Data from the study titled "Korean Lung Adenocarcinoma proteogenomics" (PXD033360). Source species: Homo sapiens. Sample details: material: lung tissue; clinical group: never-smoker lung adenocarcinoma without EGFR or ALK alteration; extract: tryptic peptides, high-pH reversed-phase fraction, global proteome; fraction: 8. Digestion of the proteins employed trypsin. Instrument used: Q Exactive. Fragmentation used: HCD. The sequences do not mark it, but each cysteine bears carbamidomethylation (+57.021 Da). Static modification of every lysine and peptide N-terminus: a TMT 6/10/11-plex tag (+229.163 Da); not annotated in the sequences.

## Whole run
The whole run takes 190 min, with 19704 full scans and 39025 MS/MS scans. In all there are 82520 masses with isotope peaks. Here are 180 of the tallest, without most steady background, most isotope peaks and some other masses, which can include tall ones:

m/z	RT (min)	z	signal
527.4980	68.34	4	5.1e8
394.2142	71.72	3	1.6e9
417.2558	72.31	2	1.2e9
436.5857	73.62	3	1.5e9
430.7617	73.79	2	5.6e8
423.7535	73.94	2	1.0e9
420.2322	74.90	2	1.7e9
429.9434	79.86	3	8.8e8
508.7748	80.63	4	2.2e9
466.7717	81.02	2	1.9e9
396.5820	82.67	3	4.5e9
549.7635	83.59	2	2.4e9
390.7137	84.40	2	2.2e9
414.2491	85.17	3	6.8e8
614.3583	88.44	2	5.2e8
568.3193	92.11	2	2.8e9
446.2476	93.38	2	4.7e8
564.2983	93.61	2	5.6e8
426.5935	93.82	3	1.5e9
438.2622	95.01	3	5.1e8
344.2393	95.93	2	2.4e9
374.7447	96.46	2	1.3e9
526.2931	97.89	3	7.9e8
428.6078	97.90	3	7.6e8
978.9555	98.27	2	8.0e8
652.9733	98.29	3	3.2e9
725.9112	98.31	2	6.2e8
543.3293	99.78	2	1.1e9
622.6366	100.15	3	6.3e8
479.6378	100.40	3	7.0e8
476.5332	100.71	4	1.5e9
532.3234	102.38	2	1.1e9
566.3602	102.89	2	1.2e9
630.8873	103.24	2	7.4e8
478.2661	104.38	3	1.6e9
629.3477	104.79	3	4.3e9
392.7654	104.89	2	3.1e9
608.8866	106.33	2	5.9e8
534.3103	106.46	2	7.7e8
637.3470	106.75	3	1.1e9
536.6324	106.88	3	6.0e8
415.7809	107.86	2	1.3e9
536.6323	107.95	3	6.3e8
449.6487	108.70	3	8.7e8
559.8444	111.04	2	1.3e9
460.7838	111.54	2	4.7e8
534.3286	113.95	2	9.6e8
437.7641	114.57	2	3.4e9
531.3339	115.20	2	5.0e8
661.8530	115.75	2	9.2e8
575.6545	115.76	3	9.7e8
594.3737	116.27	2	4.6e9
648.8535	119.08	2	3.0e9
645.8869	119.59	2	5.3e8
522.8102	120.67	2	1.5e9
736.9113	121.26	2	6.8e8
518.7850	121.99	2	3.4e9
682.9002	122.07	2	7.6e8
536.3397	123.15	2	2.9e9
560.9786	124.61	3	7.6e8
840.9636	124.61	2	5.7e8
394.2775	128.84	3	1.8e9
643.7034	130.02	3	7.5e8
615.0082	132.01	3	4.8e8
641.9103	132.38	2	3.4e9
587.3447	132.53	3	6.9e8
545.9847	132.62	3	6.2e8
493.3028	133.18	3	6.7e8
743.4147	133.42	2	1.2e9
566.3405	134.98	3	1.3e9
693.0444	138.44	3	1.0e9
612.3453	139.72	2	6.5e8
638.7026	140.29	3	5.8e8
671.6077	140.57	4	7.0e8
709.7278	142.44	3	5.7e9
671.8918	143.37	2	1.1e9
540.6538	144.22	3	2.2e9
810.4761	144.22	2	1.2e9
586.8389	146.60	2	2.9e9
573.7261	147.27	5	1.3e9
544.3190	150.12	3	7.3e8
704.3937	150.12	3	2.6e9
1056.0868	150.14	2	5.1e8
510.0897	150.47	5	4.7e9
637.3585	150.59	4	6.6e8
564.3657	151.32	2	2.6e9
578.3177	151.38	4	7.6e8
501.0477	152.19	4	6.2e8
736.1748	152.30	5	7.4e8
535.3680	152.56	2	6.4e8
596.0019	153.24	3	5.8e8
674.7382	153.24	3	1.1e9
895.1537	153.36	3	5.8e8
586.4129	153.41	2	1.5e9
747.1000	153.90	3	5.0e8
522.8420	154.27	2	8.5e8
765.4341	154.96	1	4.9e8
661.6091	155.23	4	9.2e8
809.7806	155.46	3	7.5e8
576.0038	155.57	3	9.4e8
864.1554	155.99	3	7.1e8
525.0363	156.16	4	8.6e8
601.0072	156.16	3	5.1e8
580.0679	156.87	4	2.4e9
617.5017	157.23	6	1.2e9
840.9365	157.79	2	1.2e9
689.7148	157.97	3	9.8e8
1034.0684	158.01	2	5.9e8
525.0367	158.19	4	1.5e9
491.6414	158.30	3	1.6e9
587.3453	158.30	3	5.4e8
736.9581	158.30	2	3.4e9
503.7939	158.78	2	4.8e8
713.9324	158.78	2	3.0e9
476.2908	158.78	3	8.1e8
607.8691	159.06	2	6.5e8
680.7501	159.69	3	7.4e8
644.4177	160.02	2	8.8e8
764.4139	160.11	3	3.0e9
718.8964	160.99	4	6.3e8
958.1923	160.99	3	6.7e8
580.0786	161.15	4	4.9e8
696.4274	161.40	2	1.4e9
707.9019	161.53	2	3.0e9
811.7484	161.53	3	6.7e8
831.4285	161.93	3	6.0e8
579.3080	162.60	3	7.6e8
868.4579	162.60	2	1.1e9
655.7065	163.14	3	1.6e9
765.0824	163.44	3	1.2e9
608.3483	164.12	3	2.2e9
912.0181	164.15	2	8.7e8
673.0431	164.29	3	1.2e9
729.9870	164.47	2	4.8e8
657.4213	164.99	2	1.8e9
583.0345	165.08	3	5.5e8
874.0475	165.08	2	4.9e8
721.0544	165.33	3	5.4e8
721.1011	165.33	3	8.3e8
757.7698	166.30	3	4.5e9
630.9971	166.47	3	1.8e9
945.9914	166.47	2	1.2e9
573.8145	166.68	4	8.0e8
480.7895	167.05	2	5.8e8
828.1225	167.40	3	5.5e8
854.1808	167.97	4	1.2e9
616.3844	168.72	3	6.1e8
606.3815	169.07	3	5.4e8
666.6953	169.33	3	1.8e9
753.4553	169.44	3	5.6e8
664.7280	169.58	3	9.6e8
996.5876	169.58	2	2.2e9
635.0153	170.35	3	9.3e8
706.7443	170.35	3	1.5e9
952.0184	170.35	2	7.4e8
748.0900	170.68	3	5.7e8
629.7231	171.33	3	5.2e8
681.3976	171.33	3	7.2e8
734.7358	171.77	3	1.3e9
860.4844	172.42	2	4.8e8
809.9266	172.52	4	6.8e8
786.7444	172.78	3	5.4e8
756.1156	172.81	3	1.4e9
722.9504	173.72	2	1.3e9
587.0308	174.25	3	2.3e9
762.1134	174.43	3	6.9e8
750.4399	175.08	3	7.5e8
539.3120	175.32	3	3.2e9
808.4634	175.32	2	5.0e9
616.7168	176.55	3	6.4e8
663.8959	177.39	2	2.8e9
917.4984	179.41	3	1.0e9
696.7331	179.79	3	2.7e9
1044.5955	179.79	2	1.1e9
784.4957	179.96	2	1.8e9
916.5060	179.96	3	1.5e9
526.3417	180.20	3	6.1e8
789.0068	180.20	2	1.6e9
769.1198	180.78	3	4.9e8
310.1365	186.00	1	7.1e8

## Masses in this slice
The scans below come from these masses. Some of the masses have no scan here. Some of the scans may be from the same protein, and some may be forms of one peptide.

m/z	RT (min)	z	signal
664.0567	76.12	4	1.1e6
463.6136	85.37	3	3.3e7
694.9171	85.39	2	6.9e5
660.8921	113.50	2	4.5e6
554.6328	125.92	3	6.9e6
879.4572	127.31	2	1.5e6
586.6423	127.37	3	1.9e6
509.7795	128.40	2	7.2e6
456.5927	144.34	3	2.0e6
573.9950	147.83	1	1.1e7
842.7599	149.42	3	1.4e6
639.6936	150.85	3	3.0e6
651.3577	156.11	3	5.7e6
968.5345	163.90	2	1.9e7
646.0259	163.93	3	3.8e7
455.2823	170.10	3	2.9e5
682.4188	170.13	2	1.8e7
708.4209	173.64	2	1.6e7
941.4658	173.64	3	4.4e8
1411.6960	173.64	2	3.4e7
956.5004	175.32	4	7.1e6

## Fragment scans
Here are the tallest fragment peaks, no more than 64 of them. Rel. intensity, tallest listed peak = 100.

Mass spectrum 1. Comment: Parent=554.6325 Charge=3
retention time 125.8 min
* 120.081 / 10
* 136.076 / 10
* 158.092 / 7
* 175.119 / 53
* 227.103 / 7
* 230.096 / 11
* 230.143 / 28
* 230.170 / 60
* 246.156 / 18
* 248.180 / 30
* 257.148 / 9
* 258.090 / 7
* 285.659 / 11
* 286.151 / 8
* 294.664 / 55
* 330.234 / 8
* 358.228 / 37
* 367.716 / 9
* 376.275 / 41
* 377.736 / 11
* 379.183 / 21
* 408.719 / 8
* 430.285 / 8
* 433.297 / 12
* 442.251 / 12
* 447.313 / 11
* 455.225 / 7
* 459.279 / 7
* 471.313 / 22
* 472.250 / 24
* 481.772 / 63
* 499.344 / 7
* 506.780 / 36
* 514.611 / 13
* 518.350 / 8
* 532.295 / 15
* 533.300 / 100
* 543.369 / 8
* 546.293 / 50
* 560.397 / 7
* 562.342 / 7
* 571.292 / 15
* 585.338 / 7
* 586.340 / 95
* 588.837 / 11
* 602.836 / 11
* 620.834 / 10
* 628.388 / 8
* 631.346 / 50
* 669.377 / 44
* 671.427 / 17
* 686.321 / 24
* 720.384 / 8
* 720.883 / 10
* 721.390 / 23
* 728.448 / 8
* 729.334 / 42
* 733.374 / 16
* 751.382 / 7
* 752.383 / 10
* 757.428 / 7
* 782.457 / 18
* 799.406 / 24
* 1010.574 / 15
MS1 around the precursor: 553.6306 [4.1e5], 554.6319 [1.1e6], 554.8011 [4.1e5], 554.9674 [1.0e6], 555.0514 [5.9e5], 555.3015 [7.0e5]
Fragment annotation: 175.119 -> y1+ | 459.279 -> y3+ | 230.143 -> y3++ | 294.664 -> y4++ | 408.719 -> y6++ | 358.228 -> b1+ | 471.313 -> b2+ | 586.340 -> b3+ | 733.374 -> b4+ | 158.092 -> y1-NH3+ | 442.251 -> y3-NH3+ | 571.292 -> y4-NH3+ | 285.659 -> y4-H2O++ | 286.151 -> y4-NH3++ | 686.321 -> y5-NH3+ | 799.406 -> y6-NH3+ | 669.377 -> b4-CH4SO+ | 782.457 -> b5-CH4SO+ | 1010.574 -> b7-CH4SO+ | 330.234 -> a1+ | 533.300 -> parent-CH4SO+++ | 230.170 -> cleaved tag
Top hit: QLDM(ox)ILDEQRR, probability 99%
Protein: Protein ERGIC-53 (LMAN1, P49257)

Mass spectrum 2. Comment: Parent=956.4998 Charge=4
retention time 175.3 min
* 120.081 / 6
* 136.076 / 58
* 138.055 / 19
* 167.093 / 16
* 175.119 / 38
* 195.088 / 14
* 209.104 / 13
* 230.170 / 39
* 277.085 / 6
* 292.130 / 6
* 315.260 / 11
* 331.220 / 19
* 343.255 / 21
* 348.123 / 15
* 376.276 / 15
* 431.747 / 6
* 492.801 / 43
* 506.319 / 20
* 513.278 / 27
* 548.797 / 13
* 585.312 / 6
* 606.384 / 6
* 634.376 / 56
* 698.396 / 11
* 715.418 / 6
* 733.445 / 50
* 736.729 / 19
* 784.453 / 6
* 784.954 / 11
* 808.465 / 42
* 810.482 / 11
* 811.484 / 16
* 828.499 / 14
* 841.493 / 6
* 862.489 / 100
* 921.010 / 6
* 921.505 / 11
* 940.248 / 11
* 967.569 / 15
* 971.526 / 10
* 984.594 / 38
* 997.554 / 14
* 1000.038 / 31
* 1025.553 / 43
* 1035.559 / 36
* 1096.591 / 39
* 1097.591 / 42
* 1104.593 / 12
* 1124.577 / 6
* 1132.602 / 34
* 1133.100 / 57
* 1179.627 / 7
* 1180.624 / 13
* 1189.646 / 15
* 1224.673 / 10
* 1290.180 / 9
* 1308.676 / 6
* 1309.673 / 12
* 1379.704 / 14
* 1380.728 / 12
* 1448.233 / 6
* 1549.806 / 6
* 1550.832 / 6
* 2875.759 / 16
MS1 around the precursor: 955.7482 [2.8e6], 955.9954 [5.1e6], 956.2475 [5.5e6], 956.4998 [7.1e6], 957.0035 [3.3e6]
Fragment annotation: 175.119 -> y1+ | 331.220 -> y2+ | 715.418 -> y6+ | 828.499 -> y7+ | 984.594 -> y9+ | 492.801 -> y9++ | 784.453 -> y15++ | 921.010 -> y17++ | 971.526 -> y18++ | 1000.038 -> y19++ | 1035.559 -> y20++ | 1132.602 -> y22++ | 1224.673 -> y24++ | 343.255 -> b1+ | 506.319 -> b2+ | 634.376 -> b3+ | 733.445 -> b4+ | 862.489 -> b5+ | 1025.553 -> b6+ | 1096.591 -> b7+ | 585.312 -> y5-NH3+ | 698.396 -> y6-NH3+ | 811.484 -> y7-NH3+ | 967.569 -> y9-NH3+ | 1180.624 -> y23-NH3++ | 1179.627 -> b8-CH4SO+ | 1308.676 -> b9-CH4SO+ | 1379.704 -> b10-CH4SO+ | 1549.806 -> b12-CH4SO+ | 315.260 -> a1+ | 606.384 -> a3+ | 997.554 -> a6+ | 167.093 -> int GH-CO | 195.088 -> int GH | 209.104 -> int HA | 277.085 -> int M(ox)E | 292.130 -> int YQ | 348.123 -> int AM(ox)E | 136.076 -> imm(Y) | 230.170 -> cleaved tag | 784.954 -> y15++ isotope | 921.505 -> y17++ isotope | 1097.591 -> b7+ isotope | 1133.100 -> y22++ isotope | 1309.673 -> b9-CH4SO+ isotope
Top hit: LYQVEYAM(ox)EAIGHAGTCLGILANDGVLLAAERR at M+3, probability 99%
Protein: Proteasome subunit alpha type-4 (PSMA4, P25789)

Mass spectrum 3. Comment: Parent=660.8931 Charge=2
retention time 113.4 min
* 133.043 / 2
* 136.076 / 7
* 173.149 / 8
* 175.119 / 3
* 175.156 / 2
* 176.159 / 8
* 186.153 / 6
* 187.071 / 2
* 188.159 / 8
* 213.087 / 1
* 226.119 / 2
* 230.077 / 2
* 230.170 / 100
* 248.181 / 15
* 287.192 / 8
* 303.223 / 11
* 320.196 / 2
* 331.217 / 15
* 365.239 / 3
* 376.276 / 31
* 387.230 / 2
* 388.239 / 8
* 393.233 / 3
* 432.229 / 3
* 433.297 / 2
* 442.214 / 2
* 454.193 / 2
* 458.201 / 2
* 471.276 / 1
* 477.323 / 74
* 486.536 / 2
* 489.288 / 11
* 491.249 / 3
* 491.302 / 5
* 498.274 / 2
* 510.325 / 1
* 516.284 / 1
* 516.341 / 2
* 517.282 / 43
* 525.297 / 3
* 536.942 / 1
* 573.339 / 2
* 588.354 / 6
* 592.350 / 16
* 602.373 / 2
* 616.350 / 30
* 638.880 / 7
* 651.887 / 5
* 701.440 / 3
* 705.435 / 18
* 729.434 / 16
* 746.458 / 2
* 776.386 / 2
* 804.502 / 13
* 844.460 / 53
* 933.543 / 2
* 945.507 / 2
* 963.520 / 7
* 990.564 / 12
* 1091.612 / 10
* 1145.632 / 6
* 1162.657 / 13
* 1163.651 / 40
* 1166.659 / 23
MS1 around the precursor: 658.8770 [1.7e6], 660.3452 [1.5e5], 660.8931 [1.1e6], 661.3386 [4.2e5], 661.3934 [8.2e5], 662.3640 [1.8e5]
Fragment annotation: 376.276 -> y1+ | 477.323 -> y2+ | 592.350 -> y3+ | 705.435 -> y4+ | 804.502 -> y5+ | 933.543 -> y6+ | 990.564 -> y7+ | 331.217 -> b1+ | 388.239 -> b2+ | 517.282 -> b3+ | 616.350 -> b4+ | 729.434 -> b5+ | 844.460 -> b6+ | 945.507 -> b7+ | 303.223 -> a1+ | 489.288 -> a3+ | 588.354 -> a4+ | 701.440 -> a5+ | 651.887 -> parent-H2O++ | 187.071 -> int GE | 230.170 -> cleaved tag
Top hit: TGEVLDTK, probability 99%
Protein: Protein FAM3C (FAM3C, Q92520)

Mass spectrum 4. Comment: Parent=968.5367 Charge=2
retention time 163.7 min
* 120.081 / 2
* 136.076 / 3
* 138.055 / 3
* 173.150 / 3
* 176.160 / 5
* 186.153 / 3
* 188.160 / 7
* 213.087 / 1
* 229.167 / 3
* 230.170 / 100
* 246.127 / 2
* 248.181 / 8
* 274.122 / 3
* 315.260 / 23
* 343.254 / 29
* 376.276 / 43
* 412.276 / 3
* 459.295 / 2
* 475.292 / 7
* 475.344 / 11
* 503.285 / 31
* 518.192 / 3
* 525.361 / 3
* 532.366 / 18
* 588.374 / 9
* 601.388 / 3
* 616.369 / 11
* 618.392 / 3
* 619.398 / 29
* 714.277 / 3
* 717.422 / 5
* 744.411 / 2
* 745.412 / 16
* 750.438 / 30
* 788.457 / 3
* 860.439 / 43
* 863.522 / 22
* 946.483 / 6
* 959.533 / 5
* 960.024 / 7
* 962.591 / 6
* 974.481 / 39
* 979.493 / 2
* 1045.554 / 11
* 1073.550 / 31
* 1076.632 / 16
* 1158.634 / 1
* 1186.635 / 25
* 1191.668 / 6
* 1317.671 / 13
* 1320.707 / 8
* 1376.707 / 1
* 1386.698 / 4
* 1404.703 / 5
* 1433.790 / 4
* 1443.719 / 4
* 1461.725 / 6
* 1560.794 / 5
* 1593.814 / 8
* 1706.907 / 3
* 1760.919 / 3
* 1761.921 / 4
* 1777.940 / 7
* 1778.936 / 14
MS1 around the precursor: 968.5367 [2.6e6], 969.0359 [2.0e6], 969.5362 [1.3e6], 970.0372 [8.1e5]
Fragment annotation: 376.276 -> y1+ | 475.344 -> y2+ | 532.366 -> y3+ | 619.398 -> y4+ | 750.438 -> y5+ | 863.522 -> y6+ | 962.591 -> y7+ | 1076.632 -> y8+ | 1191.668 -> y9+ | 1320.707 -> y10+ | 1433.790 -> y11+ | 1593.814 -> y12+ | 343.254 -> b1+ | 503.285 -> b2+ | 616.369 -> b3+ | 745.412 -> b4+ | 860.439 -> b5+ | 974.481 -> b6+ | 1073.550 -> b7+ | 1186.635 -> b8+ | 1317.671 -> b9+ | 1404.703 -> b10+ | 1461.725 -> b11+ | 1560.794 -> b12+ | 601.388 -> y4-H2O+ | 1386.698 -> b10-H2O+ | 1443.719 -> b11-H2O+ | 315.260 -> a1+ | 475.292 -> a2+ | 588.374 -> a3+ | 946.483 -> a6+ | 1045.554 -> a7+ | 1158.634 -> a8+ | 1376.707 -> a10+ | 959.533 -> parent-H2O++ | 960.024 -> parent-NH3++ | 246.127 -> int CL-CO | 274.122 -> int CL | 518.192 -> int CLED | 230.170 -> cleaved tag
Top hit: ICLEDNVLMSGVK, probability 99%
Protein: Protein FAM3C (FAM3C, Q92520)

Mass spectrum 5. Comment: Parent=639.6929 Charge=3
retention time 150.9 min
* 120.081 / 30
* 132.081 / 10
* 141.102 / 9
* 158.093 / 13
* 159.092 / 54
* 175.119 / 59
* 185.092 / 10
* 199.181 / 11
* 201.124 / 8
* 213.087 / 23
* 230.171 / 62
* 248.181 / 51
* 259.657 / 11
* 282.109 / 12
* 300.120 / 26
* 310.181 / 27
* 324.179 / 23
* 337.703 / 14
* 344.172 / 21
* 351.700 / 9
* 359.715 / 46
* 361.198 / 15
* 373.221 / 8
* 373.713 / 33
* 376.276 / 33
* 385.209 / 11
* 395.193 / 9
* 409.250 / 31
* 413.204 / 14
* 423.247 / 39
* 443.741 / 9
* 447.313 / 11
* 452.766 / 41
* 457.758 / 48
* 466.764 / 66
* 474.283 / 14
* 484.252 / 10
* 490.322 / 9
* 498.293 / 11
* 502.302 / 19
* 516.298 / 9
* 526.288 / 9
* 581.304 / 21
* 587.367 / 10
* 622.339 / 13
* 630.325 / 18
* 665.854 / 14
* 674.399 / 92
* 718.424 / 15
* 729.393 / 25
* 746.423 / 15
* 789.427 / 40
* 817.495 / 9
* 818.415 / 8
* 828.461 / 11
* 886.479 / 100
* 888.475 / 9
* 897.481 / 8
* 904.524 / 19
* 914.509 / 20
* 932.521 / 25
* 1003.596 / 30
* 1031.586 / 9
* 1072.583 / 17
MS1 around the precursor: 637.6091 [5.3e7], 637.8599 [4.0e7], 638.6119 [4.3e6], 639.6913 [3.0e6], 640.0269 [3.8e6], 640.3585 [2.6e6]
Fragment annotation: 175.119 -> y1+ | 361.198 -> y2+ | 474.283 -> y3+ | 587.367 -> y4+ | 674.399 -> y5+ | 337.703 -> y5++ | 789.427 -> y6+ | 886.479 -> y7+ | 443.741 -> y7++ | 1072.583 -> y9+ | 324.179 -> b3++ | 746.423 -> b4+ | 373.713 -> b4++ | 423.247 -> b5++ | 932.521 -> b6+ | 466.764 -> b6++ | 1031.586 -> b7+ | 516.298 -> b7++ | 622.339 -> b9++ | 665.854 -> b10++ | 158.093 -> y1-NH3+ | 344.172 -> y2-NH3+ | 630.325 -> b3-NH3+ | 729.393 -> b4-NH3+ | 828.461 -> b5-NH3+ | 914.509 -> b6-H2O+ | 457.758 -> b6-H2O++ | 718.424 -> a4+ | 904.524 -> a6+ | 1003.596 -> a7+ | 185.092 -> int PD-CO | 201.124 -> int TV | 213.087 -> int PD | 282.109 -> int PDS-H2O | 300.120 -> int PDS | 413.204 -> int PDSL | 526.288 -> int PDSLL | 159.092 -> imm(W) | 230.171 -> cleaved tag
Top hit: RCTVVSVPDSLLWR, probability 99%
Protein: BTB/POZ domain-containing protein KCTD12 (KCTD12, Q96CX2)

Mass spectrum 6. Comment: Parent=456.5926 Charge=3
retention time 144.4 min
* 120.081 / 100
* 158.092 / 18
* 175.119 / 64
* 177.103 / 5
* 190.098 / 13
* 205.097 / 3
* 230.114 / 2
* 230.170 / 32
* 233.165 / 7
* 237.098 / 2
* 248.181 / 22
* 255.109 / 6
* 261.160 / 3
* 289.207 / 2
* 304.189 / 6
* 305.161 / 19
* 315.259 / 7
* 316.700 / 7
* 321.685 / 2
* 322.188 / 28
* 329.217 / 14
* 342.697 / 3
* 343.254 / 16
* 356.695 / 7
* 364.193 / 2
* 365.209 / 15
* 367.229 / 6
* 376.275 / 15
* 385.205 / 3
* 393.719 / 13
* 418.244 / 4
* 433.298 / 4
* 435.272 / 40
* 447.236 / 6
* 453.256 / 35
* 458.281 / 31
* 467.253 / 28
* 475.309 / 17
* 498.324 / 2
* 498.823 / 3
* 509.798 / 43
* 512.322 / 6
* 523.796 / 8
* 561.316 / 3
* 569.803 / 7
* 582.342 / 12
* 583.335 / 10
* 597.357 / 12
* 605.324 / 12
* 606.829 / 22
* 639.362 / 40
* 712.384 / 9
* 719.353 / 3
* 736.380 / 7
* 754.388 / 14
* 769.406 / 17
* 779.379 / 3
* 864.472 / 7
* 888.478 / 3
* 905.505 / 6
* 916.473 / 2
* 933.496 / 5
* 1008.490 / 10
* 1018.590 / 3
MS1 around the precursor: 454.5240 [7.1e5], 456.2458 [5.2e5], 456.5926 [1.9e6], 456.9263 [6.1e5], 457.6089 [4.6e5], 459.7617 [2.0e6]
Fragment annotation: 175.119 -> y1+ | 322.188 -> y2+ | 435.272 -> y3+ | 582.342 -> y4+ | 639.362 -> y5+ | 754.388 -> y6+ | 343.254 -> b1+ | 458.281 -> b2+ | 365.209 -> b4++ | 393.719 -> b5++ | 933.496 -> b6+ | 467.253 -> b6++ | 523.796 -> b7++ | 158.092 -> y1-NH3+ | 305.161 -> y2-NH3+ | 418.244 -> y3-NH3+ | 736.380 -> y6-H2O+ | 447.236 -> y7-NH3++ | 1008.490 -> y8-NH3+ | 597.357 -> b3-NH3+ | 712.384 -> b4-NH3+ | 356.695 -> b4-NH3++ | 769.406 -> b5-NH3+ | 385.205 -> b5-NH3++ | 916.473 -> b6-NH3+ | 315.259 -> a1+ | 905.505 -> a6+ | 177.103 -> int GF-CO | 205.097 -> int GF | 233.165 -> int FL-CO | 261.160 -> int FL | 120.081 -> imm(F) | 230.170 -> cleaved tag
Top hit: LDRDGFLFR, probability 50% or IDRDGFLFR, probability 50%
The sequence fits with Ile and with Leu.
Protein: BTB/POZ domain-containing protein KCTD12 (KCTD12, Q96CX2) (or a close relative)

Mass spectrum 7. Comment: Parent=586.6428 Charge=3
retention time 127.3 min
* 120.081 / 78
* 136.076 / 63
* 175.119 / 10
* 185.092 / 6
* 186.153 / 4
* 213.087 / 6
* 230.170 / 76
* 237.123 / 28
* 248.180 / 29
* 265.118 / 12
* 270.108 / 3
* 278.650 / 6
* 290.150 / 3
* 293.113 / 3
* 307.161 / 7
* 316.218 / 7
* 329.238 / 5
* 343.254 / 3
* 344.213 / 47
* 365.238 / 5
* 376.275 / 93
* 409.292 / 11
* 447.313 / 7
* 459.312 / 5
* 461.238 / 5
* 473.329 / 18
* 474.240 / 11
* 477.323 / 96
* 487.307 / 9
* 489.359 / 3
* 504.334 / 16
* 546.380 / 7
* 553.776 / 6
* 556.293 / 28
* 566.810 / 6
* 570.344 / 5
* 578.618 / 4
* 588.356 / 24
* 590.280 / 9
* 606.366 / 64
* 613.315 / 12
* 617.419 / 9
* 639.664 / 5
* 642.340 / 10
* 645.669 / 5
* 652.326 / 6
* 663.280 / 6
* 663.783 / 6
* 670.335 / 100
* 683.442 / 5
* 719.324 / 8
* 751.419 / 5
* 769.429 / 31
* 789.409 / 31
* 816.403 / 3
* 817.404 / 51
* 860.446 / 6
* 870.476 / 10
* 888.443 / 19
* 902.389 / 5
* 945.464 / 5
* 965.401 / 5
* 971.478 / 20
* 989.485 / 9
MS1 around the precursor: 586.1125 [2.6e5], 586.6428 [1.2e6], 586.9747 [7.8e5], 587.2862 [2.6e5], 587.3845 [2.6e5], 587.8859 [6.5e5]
Fragment annotation: 376.275 -> y1+ | 477.323 -> y2+ | 606.366 -> y3+ | 769.429 -> y4+ | 870.476 -> y5+ | 344.213 -> b1+ | 556.293 -> b3+ | 613.315 -> b4+ | 670.335 -> b5+ | 817.404 -> b6+ | 888.443 -> b7+ | 989.485 -> b8+ | 459.312 -> y2-H2O+ | 588.356 -> y3-H2O+ | 751.419 -> y4-H2O+ | 652.326 -> b5-H2O+ | 971.478 -> b8-H2O+ | 316.218 -> a1+ | 642.340 -> a5+ | 789.409 -> a6+ | 860.446 -> a7+ | 185.092 -> int PD-CO | 213.087 -> int PD | 237.123 -> int TY-CO | 265.118 -> int TY | 270.108 -> int PDG | 293.113 -> int YE | 120.081 -> imm(F) | 136.076 -> imm(Y) | 230.170 -> cleaved tag
Top hit: NPDGGFATYETK, probability 99%
Protein: Lanosterol synthase (LSS, P48449)

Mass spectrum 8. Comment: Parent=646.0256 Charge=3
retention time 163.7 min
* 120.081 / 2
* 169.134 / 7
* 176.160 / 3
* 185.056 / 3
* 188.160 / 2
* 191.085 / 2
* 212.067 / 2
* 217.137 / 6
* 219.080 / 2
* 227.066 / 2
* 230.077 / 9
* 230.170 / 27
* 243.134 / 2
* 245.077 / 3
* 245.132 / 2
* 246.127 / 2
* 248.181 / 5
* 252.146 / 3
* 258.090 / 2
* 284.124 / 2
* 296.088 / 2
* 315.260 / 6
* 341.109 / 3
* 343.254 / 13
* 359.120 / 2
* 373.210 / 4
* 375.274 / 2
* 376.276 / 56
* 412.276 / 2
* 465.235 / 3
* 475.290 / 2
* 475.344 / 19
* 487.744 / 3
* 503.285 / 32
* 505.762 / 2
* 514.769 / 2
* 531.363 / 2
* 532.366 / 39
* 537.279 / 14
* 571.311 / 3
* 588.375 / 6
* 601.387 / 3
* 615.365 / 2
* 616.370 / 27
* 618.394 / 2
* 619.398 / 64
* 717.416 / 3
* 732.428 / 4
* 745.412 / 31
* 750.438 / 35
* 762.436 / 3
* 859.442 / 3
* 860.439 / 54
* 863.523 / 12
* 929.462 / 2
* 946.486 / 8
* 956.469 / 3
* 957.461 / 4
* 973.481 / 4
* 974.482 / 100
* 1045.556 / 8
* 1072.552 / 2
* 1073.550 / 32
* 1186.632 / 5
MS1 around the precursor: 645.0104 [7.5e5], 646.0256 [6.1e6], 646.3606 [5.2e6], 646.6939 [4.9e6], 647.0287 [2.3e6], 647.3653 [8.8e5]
The same neutral mass as scan 4, in a different charge state and at about the same time. Recurring here: scan 4's b7+, b8+, y1+, y2+, y3+, y4+, y5+ and y6+.
Fragment annotation: 376.276 -> y1+ | 475.344 -> y2+ | 532.366 -> y3+ | 619.398 -> y4+ | 750.438 -> y5+ | 863.523 -> y6+ | 343.254 -> b1+ | 503.285 -> b2+ | 616.370 -> b3+ | 745.412 -> b4+ | 860.439 -> b5+ | 974.482 -> b6+ | 1073.550 -> b7+ | 1186.632 -> b8+ | 601.387 -> y4-H2O+ | 732.428 -> y5-H2O+ | 956.469 -> b6-H2O+ | 957.461 -> b6-NH3+ | 315.260 -> a1+ | 475.290 -> a2+ | 588.375 -> a3+ | 717.416 -> a4+ | 946.486 -> a6+ | 1045.556 -> a7+ | 191.085 -> int MS-CO | 217.137 -> int LM-CO | 219.080 -> int MS | 227.066 -> int ED-H2O | 230.077 -> int DN | 243.134 -> int LE | 245.077 -> int ED | 245.132 -> int LM | 341.109 -> int EDN-H2O | 359.120 -> int EDN | 230.170 -> cleaved tag
Top hit: ICLEDNVLMSGVK, probability 99%
Protein: Protein FAM3C (FAM3C, Q92520)

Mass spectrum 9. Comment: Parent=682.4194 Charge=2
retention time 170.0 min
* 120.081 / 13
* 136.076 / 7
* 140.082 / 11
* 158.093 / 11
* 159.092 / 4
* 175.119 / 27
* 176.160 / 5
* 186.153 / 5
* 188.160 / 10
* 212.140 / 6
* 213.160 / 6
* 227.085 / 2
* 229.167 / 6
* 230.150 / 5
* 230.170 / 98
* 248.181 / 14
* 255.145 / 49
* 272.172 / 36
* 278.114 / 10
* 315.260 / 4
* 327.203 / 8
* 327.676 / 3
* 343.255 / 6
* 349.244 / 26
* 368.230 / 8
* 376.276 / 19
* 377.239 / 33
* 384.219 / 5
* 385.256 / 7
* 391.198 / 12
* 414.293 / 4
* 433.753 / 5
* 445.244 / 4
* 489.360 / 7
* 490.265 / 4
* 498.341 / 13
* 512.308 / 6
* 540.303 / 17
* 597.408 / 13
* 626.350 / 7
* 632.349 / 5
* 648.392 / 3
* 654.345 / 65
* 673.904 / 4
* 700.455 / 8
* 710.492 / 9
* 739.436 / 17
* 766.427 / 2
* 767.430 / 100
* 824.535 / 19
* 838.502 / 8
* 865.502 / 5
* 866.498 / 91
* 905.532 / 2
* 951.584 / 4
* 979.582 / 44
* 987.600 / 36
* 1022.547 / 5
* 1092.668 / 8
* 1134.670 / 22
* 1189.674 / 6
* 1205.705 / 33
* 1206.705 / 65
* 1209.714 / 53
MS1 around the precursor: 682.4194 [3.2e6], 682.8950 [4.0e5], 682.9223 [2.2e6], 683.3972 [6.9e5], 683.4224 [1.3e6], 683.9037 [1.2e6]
Fragment annotation: 175.119 -> y1+ | 272.172 -> y2+ | 385.256 -> y3+ | 498.341 -> y4+ | 597.408 -> y5+ | 710.492 -> y6+ | 824.535 -> y7+ | 987.600 -> y8+ | 377.239 -> b1+ | 540.303 -> b2+ | 654.345 -> b3+ | 767.430 -> b4+ | 866.498 -> b5+ | 979.582 -> b6+ | 1092.668 -> b7+ | 158.093 -> y1-NH3+ | 255.145 -> y2-NH3+ | 368.230 -> y3-NH3+ | 349.244 -> a1+ | 512.308 -> a2+ | 626.350 -> a3+ | 739.436 -> a4+ | 838.502 -> a5+ | 951.584 -> a6+ | 673.904 -> parent-NH3++ | 213.160 -> int LV | 278.114 -> int YN | 327.203 -> int NLV | 391.198 -> int YNL | 490.265 -> int YNLV | 120.081 -> imm(F) | 136.076 -> imm(Y) | 230.170 -> cleaved tag
Top hit: FYNLVLLPR, probability 99%
Protein: Bystin (BYSL, Q13895)

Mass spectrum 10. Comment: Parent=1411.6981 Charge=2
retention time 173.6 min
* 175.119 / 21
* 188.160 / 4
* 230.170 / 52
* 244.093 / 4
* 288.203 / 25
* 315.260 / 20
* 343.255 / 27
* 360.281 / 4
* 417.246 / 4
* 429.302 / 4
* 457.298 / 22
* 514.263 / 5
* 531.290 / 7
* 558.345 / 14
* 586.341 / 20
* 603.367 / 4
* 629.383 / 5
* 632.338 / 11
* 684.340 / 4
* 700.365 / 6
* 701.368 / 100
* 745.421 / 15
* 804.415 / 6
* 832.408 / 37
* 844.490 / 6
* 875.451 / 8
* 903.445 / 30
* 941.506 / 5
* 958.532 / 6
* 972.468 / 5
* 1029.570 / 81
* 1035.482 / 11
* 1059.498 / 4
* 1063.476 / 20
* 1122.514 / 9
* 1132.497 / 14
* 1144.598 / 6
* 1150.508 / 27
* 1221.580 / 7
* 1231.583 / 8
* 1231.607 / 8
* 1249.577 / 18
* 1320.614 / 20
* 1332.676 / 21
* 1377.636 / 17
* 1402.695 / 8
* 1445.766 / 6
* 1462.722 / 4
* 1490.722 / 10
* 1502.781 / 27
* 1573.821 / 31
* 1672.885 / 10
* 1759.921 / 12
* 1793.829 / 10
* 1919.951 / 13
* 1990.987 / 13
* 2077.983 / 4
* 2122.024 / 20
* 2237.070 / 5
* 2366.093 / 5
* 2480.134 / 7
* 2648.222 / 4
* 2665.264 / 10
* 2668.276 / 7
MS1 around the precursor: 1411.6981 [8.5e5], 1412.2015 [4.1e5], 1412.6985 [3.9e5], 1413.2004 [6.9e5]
Fragment annotation: 175.119 -> y1+ | 288.203 -> y2+ | 417.246 -> y3+ | 531.290 -> y4+ | 632.338 -> y5+ | 745.421 -> y6+ | 844.490 -> y7+ | 958.532 -> y8+ | 1029.570 -> y9+ | 1144.598 -> y10+ | 1332.676 -> y12+ | 1445.766 -> y13+ | 1502.781 -> y14+ | 1573.821 -> y15+ | 1672.885 -> y16+ | 1759.921 -> y17+ | 1919.951 -> y18+ | 1990.987 -> y19+ | 2122.024 -> y20+ | 2237.070 -> y21+ | 2366.093 -> y22+ | 2480.134 -> y23+ | 343.255 -> b1+ | 457.298 -> b2+ | 586.341 -> b3+ | 701.368 -> b4+ | 832.408 -> b5+ | 903.445 -> b6+ | 1063.476 -> b7+ | 1150.508 -> b8+ | 1249.577 -> b9+ | 1320.614 -> b10+ | 1377.636 -> b11+ | 1490.722 -> b12+ | 1793.829 -> b15+ | 2077.983 -> b18+ | 514.263 -> y4-NH3+ | 941.506 -> y8-NH3+ | 684.340 -> b4-NH3+ | 1132.497 -> b8-H2O+ | 315.260 -> a1+ | 429.302 -> a2+ | 558.345 -> a3+ | 804.415 -> a5+ | 875.451 -> a6+ | 1035.482 -> a7+ | 1122.514 -> a8+ | 1221.580 -> a9+ | 1462.722 -> a12+ | 1402.695 -> parent-H2O++ | 244.093 -> int NE | 230.170 -> cleaved tag
Top hit: LNEDMACSVAGITSDANVLTNELR, probability 99%
Protein: Proteasome subunit alpha type-4 (PSMA4, P25789)

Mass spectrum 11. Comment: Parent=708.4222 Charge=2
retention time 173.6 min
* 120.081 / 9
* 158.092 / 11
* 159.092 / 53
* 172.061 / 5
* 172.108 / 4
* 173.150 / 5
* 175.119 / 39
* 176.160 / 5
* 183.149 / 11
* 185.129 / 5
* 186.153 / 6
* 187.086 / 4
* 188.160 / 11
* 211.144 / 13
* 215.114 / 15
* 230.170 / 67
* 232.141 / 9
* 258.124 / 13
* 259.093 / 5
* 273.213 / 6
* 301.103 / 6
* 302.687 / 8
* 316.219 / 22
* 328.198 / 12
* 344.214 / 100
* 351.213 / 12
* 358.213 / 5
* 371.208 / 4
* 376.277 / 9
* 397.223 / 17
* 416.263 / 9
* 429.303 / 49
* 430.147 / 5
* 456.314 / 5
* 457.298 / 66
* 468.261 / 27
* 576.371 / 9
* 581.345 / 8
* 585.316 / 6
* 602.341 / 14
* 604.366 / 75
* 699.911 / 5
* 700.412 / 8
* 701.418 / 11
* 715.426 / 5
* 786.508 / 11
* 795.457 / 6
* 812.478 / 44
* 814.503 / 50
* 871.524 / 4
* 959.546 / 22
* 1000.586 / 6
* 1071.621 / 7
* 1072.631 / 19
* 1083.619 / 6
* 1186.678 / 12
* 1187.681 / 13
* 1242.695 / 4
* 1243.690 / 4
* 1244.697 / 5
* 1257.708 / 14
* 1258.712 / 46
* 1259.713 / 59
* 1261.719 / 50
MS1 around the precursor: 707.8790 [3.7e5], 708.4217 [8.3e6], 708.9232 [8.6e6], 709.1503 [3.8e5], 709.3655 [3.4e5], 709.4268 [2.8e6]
Fragment annotation: 175.119 -> y1+ | 232.141 -> y2+ | 416.263 -> y4+ | 602.341 -> y5+ | 715.426 -> y6+ | 358.213 -> y6++ | 812.478 -> y7+ | 959.546 -> y8+ | 1072.631 -> y9+ | 344.214 -> b1+ | 457.298 -> b2+ | 604.366 -> b3+ | 701.418 -> b4+ | 814.503 -> b5+ | 1000.586 -> b6+ | 1071.621 -> b7+ | 158.092 -> y1-NH3+ | 215.114 -> y2-NH3+ | 328.198 -> y3-NH3+ | 585.316 -> y5-NH3+ | 795.457 -> y7-NH3+ | 316.219 -> a1+ | 429.303 -> a2+ | 576.371 -> a3+ | 786.508 -> a5+ | 699.911 -> parent-NH3++ | 183.149 -> int PI-CO | 185.129 -> int AL | 211.144 -> int PI | 258.124 -> int WA | 371.208 -> int IWA | 397.223 -> int PIW | 468.261 -> int PIWA | 581.345 -> int PIWAL | 120.081 -> imm(F) | 159.092 -> imm(W) | 230.170 -> cleaved tag | 700.412 -> parent-NH3++ isotope
Top hit: NIFPIWALGR, probability 99%
Protein: Lanosterol synthase (LSS, P48449)

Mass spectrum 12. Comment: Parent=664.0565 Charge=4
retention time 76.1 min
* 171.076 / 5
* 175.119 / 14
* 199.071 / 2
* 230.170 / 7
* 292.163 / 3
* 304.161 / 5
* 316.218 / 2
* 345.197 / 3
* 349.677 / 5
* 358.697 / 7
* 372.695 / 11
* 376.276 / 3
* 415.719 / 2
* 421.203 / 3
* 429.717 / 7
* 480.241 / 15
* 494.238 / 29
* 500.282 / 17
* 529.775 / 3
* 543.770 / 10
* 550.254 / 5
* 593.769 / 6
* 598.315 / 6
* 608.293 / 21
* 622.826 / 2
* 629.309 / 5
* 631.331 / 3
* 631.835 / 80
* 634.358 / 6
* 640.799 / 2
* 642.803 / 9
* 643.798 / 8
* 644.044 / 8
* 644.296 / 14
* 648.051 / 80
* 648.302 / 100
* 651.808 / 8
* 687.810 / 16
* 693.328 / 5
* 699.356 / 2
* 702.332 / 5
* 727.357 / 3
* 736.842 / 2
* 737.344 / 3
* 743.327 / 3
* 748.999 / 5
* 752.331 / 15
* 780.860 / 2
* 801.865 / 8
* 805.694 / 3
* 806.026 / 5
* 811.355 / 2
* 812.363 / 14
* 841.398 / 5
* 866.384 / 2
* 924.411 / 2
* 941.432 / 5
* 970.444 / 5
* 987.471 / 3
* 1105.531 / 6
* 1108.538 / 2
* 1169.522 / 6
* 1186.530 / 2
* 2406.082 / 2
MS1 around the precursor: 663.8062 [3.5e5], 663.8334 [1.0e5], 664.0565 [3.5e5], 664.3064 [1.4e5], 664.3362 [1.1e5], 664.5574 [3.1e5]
Fragment annotation: 175.119 -> y1+ | 304.161 -> y2+ | 500.282 -> y4+ | 345.197 -> b1+ | 372.695 -> b4++ | 429.717 -> b5++ | 987.471 -> b6+ | 494.238 -> b6++ | 543.770 -> b7++ | 608.293 -> b8++ | 651.808 -> b9++ | 702.332 -> b10++ | 629.309 -> y5-H2O+ | 941.432 -> y8-CH4SO+ | 1186.530 -> y11-CH4SO+ | 598.315 -> b3-NH3+ | 727.357 -> b4-NH3+ | 841.398 -> b5-NH3+ | 421.203 -> b5-NH3++ | 970.444 -> b6-NH3+ | 642.803 -> b9-H2O++ | 693.328 -> b10-H2O++ | 736.842 -> b11-H2O++ | 648.051 -> parent-CH4SO++++ | 230.170 -> cleaved tag | 648.302 -> parent-CH4SO++++ isotope | 737.344 -> b11-H2O++ isotope
Top hit: DRNENEVESTSSANEDM(ox)PVER, probability 90%
Protein: Retinoic acid receptor RXR-alpha (RXRA, P19793)

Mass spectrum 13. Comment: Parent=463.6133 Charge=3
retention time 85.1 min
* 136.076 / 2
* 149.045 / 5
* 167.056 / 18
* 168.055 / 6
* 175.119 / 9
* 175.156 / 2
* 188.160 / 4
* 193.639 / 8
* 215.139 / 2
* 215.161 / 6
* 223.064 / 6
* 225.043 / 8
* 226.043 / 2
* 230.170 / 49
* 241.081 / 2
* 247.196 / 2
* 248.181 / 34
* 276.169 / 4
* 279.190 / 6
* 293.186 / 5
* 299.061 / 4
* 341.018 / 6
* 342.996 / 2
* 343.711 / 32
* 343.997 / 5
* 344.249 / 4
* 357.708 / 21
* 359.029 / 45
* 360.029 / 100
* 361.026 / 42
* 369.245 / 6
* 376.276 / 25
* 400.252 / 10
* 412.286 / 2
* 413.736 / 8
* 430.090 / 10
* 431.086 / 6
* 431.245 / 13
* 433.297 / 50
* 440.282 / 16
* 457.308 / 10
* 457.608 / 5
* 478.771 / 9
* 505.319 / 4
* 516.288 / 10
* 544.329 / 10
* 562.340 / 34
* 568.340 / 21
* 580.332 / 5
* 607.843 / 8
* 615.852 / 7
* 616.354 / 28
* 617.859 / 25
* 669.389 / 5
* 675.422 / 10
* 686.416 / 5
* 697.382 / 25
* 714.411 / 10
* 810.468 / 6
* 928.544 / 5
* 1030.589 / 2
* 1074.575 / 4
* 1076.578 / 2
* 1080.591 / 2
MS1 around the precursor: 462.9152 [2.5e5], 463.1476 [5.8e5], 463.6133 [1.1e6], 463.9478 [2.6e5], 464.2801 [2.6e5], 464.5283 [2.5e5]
Fragment annotation: 376.276 -> y1+ | 433.297 -> y2+ | 562.340 -> y3+ | 675.422 -> y4+ | 193.639 -> b1++ | 457.308 -> b2+ | 293.186 -> b3++ | 714.411 -> b4+ | 357.708 -> b4++ | 478.771 -> b6++ | 544.329 -> y3-H2O+ | 440.282 -> b2-NH3+ | 568.340 -> b3-NH3+ | 697.382 -> b4-NH3+ | 810.468 -> b5-NH3+ | 686.416 -> a4+ | 457.608 -> parent-H2O+++ | 230.170 -> cleaved tag
Top hit: RAQELEGK, probability 99%
Protein: Apolipoprotein L2 (APOL2, Q9BQE5)

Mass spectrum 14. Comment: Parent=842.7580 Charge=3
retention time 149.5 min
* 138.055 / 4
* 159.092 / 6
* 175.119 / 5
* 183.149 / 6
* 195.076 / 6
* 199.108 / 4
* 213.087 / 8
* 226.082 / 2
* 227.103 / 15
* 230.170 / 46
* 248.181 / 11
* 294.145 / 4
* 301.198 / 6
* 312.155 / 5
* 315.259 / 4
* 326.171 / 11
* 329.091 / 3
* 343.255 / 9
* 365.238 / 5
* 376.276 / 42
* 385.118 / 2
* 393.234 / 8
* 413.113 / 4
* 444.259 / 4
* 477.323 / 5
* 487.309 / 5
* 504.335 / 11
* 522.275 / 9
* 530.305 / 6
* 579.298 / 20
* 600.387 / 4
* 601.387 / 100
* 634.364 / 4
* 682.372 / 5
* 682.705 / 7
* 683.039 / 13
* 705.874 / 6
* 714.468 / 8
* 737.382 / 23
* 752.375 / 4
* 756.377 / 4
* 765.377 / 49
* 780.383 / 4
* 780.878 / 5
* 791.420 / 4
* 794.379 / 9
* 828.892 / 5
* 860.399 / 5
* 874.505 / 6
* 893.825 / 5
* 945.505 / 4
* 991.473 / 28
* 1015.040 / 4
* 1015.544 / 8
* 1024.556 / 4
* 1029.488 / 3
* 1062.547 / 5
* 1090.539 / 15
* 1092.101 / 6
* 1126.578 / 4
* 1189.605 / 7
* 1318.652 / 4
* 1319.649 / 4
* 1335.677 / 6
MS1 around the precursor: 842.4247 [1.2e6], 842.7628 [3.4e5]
Fragment annotation: 376.276 -> y1+ | 504.335 -> y2+ | 601.387 -> y3+ | 301.198 -> y3++ | 714.468 -> y4+ | 874.505 -> y5+ | 393.234 -> b1+ | 522.275 -> b2+ | 579.298 -> b3+ | 765.377 -> b4+ | 991.473 -> b6+ | 1090.539 -> b7+ | 1189.605 -> b8+ | 1318.652 -> b9+ | 487.309 -> y2-NH3+ | 365.238 -> a1+ | 737.382 -> a4+ | 1062.547 -> a7+ | 199.108 -> int PE-CO | 227.103 -> int PE | 326.171 -> int PEV | 159.092 -> imm(W) | 230.170 -> cleaved tag | 1319.649 -> b9+ isotope
Top hit: YEGWPEVVEM(ox)EGCIPQK at M+1, probability 99%
Protein: Protein FAM3C (FAM3C, Q92520)

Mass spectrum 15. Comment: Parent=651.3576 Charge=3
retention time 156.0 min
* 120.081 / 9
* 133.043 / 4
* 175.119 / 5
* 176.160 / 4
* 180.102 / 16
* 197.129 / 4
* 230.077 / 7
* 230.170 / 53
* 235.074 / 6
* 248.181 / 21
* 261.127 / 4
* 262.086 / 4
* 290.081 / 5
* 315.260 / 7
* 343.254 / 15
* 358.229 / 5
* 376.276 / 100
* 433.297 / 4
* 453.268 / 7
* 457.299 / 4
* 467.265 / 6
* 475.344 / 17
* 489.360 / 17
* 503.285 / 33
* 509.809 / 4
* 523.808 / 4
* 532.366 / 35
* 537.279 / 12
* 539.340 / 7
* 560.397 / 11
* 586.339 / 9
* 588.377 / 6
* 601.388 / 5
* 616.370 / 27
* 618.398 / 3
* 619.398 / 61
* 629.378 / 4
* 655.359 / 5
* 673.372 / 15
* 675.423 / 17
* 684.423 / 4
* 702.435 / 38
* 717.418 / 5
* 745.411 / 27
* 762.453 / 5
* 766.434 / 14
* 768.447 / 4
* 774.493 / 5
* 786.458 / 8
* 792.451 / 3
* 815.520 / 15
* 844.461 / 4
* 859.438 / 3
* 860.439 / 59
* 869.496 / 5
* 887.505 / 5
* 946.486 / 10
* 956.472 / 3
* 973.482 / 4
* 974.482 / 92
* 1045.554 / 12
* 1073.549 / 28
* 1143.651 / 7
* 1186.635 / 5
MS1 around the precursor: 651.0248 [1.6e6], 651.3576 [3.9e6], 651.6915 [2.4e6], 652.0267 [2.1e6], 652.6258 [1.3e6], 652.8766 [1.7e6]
Relative to scan 4, this peptide measures about 15.99 Da heavier. Recurring here: that scan's b5+, b6+, b7+, b8+, y1+, y2+, y3+ and y4+. Moved by the same mass: that scan's y5+ to 766.434.
Fragment annotation: 376.276 -> y1+ | 475.344 -> y2+ | 532.366 -> y3+ | 619.398 -> y4+ | 766.434 -> y5+ | 537.279 -> y12+++ | 343.254 -> b1+ | 503.285 -> b2+ | 616.370 -> b3+ | 745.411 -> b4+ | 860.439 -> b5+ | 974.482 -> b6+ | 1073.549 -> b7+ | 1186.635 -> b8+ | 601.388 -> y4-H2O+ | 702.435 -> y5-CH4SO+ | 815.520 -> y6-CH4SO+ | 1143.651 -> y9-CH4SO+ | 956.472 -> b6-H2O+ | 315.260 -> a1+ | 588.377 -> a3+ | 717.418 -> a4+ | 946.486 -> a6+ | 1045.554 -> a7+ | 230.077 -> int DN | 235.074 -> int M(ox)S | 261.127 -> int LM(ox) | 133.043 -> imm(C(cam)) | 230.170 -> cleaved tag
Top hit: ICLEDNVLM(ox)SGVK, probability 99%
Protein: Protein FAM3C (FAM3C, Q92520)

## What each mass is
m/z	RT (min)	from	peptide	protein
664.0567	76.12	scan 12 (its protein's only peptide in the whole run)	DRNENEVESTSSANEDM(ox)PVER	RXRA (rests on one peptide)
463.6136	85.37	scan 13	RAQELEGK	APOL2
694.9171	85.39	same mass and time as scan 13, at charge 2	RAQELEGK	APOL2
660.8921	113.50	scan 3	TGEVLDTK	FAM3C
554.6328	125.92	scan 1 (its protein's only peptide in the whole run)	QLDM(ox)ILDEQRR	LMAN1 (rests on one peptide)
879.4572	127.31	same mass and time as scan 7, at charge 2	NPDGGFATYETK	LSS
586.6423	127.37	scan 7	NPDGGFATYETK	LSS
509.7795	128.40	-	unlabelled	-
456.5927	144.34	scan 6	LDRDGFLFR (I or L uncertain)	KCTD12 (or a close relative)
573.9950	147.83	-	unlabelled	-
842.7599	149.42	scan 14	YEGWPEVVEM(ox)EGCIPQK at M+1	FAM3C
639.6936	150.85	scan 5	RCTVVSVPDSLLWR	KCTD12
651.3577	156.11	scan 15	ICLEDNVLM(ox)SGVK	FAM3C
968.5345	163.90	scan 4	ICLEDNVLMSGVK	FAM3C
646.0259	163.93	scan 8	ICLEDNVLMSGVK	FAM3C
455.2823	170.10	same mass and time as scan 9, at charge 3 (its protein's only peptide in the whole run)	FYNLVLLPR	BYSL (rests on one peptide)
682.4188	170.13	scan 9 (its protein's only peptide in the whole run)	FYNLVLLPR	BYSL (rests on one peptide)
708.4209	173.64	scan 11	NIFPIWALGR	LSS
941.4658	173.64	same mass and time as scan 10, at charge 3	LNEDMACSVAGITSDANVLTNELR	PSMA4
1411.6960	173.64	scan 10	LNEDMACSVAGITSDANVLTNELR	PSMA4
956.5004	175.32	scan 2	LYQVEYAM(ox)EAIGHAGTCLGILANDGVLLAAERR at M+3	PSMA4

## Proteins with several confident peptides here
- Scans 2 and 10: 2 peptides of Proteasome subunit alpha type-4 (PSMA4, P25789). These scans cover residues 18-50 and 68-91 of its 261 residues.
- Scans 3, 4, 8, 14 and 15: 3 peptides of Protein FAM3C (FAM3C, Q92520). These scans cover residues 85-97, 113-120 and 209-225 of its 227 residues.
- Scans 5 and 6: 2 peptides of BTB/POZ domain-containing protein KCTD12 (KCTD12, Q96CX2). These scans cover residues 49-62 and 82-90 of its 325 residues. 1 of the peptides could also come from a close relative.
- Scans 7 and 11: 2 peptides of Lanosterol synthase (LSS, P48449). These scans cover residues 495-506 and 709-718 of its 732 residues.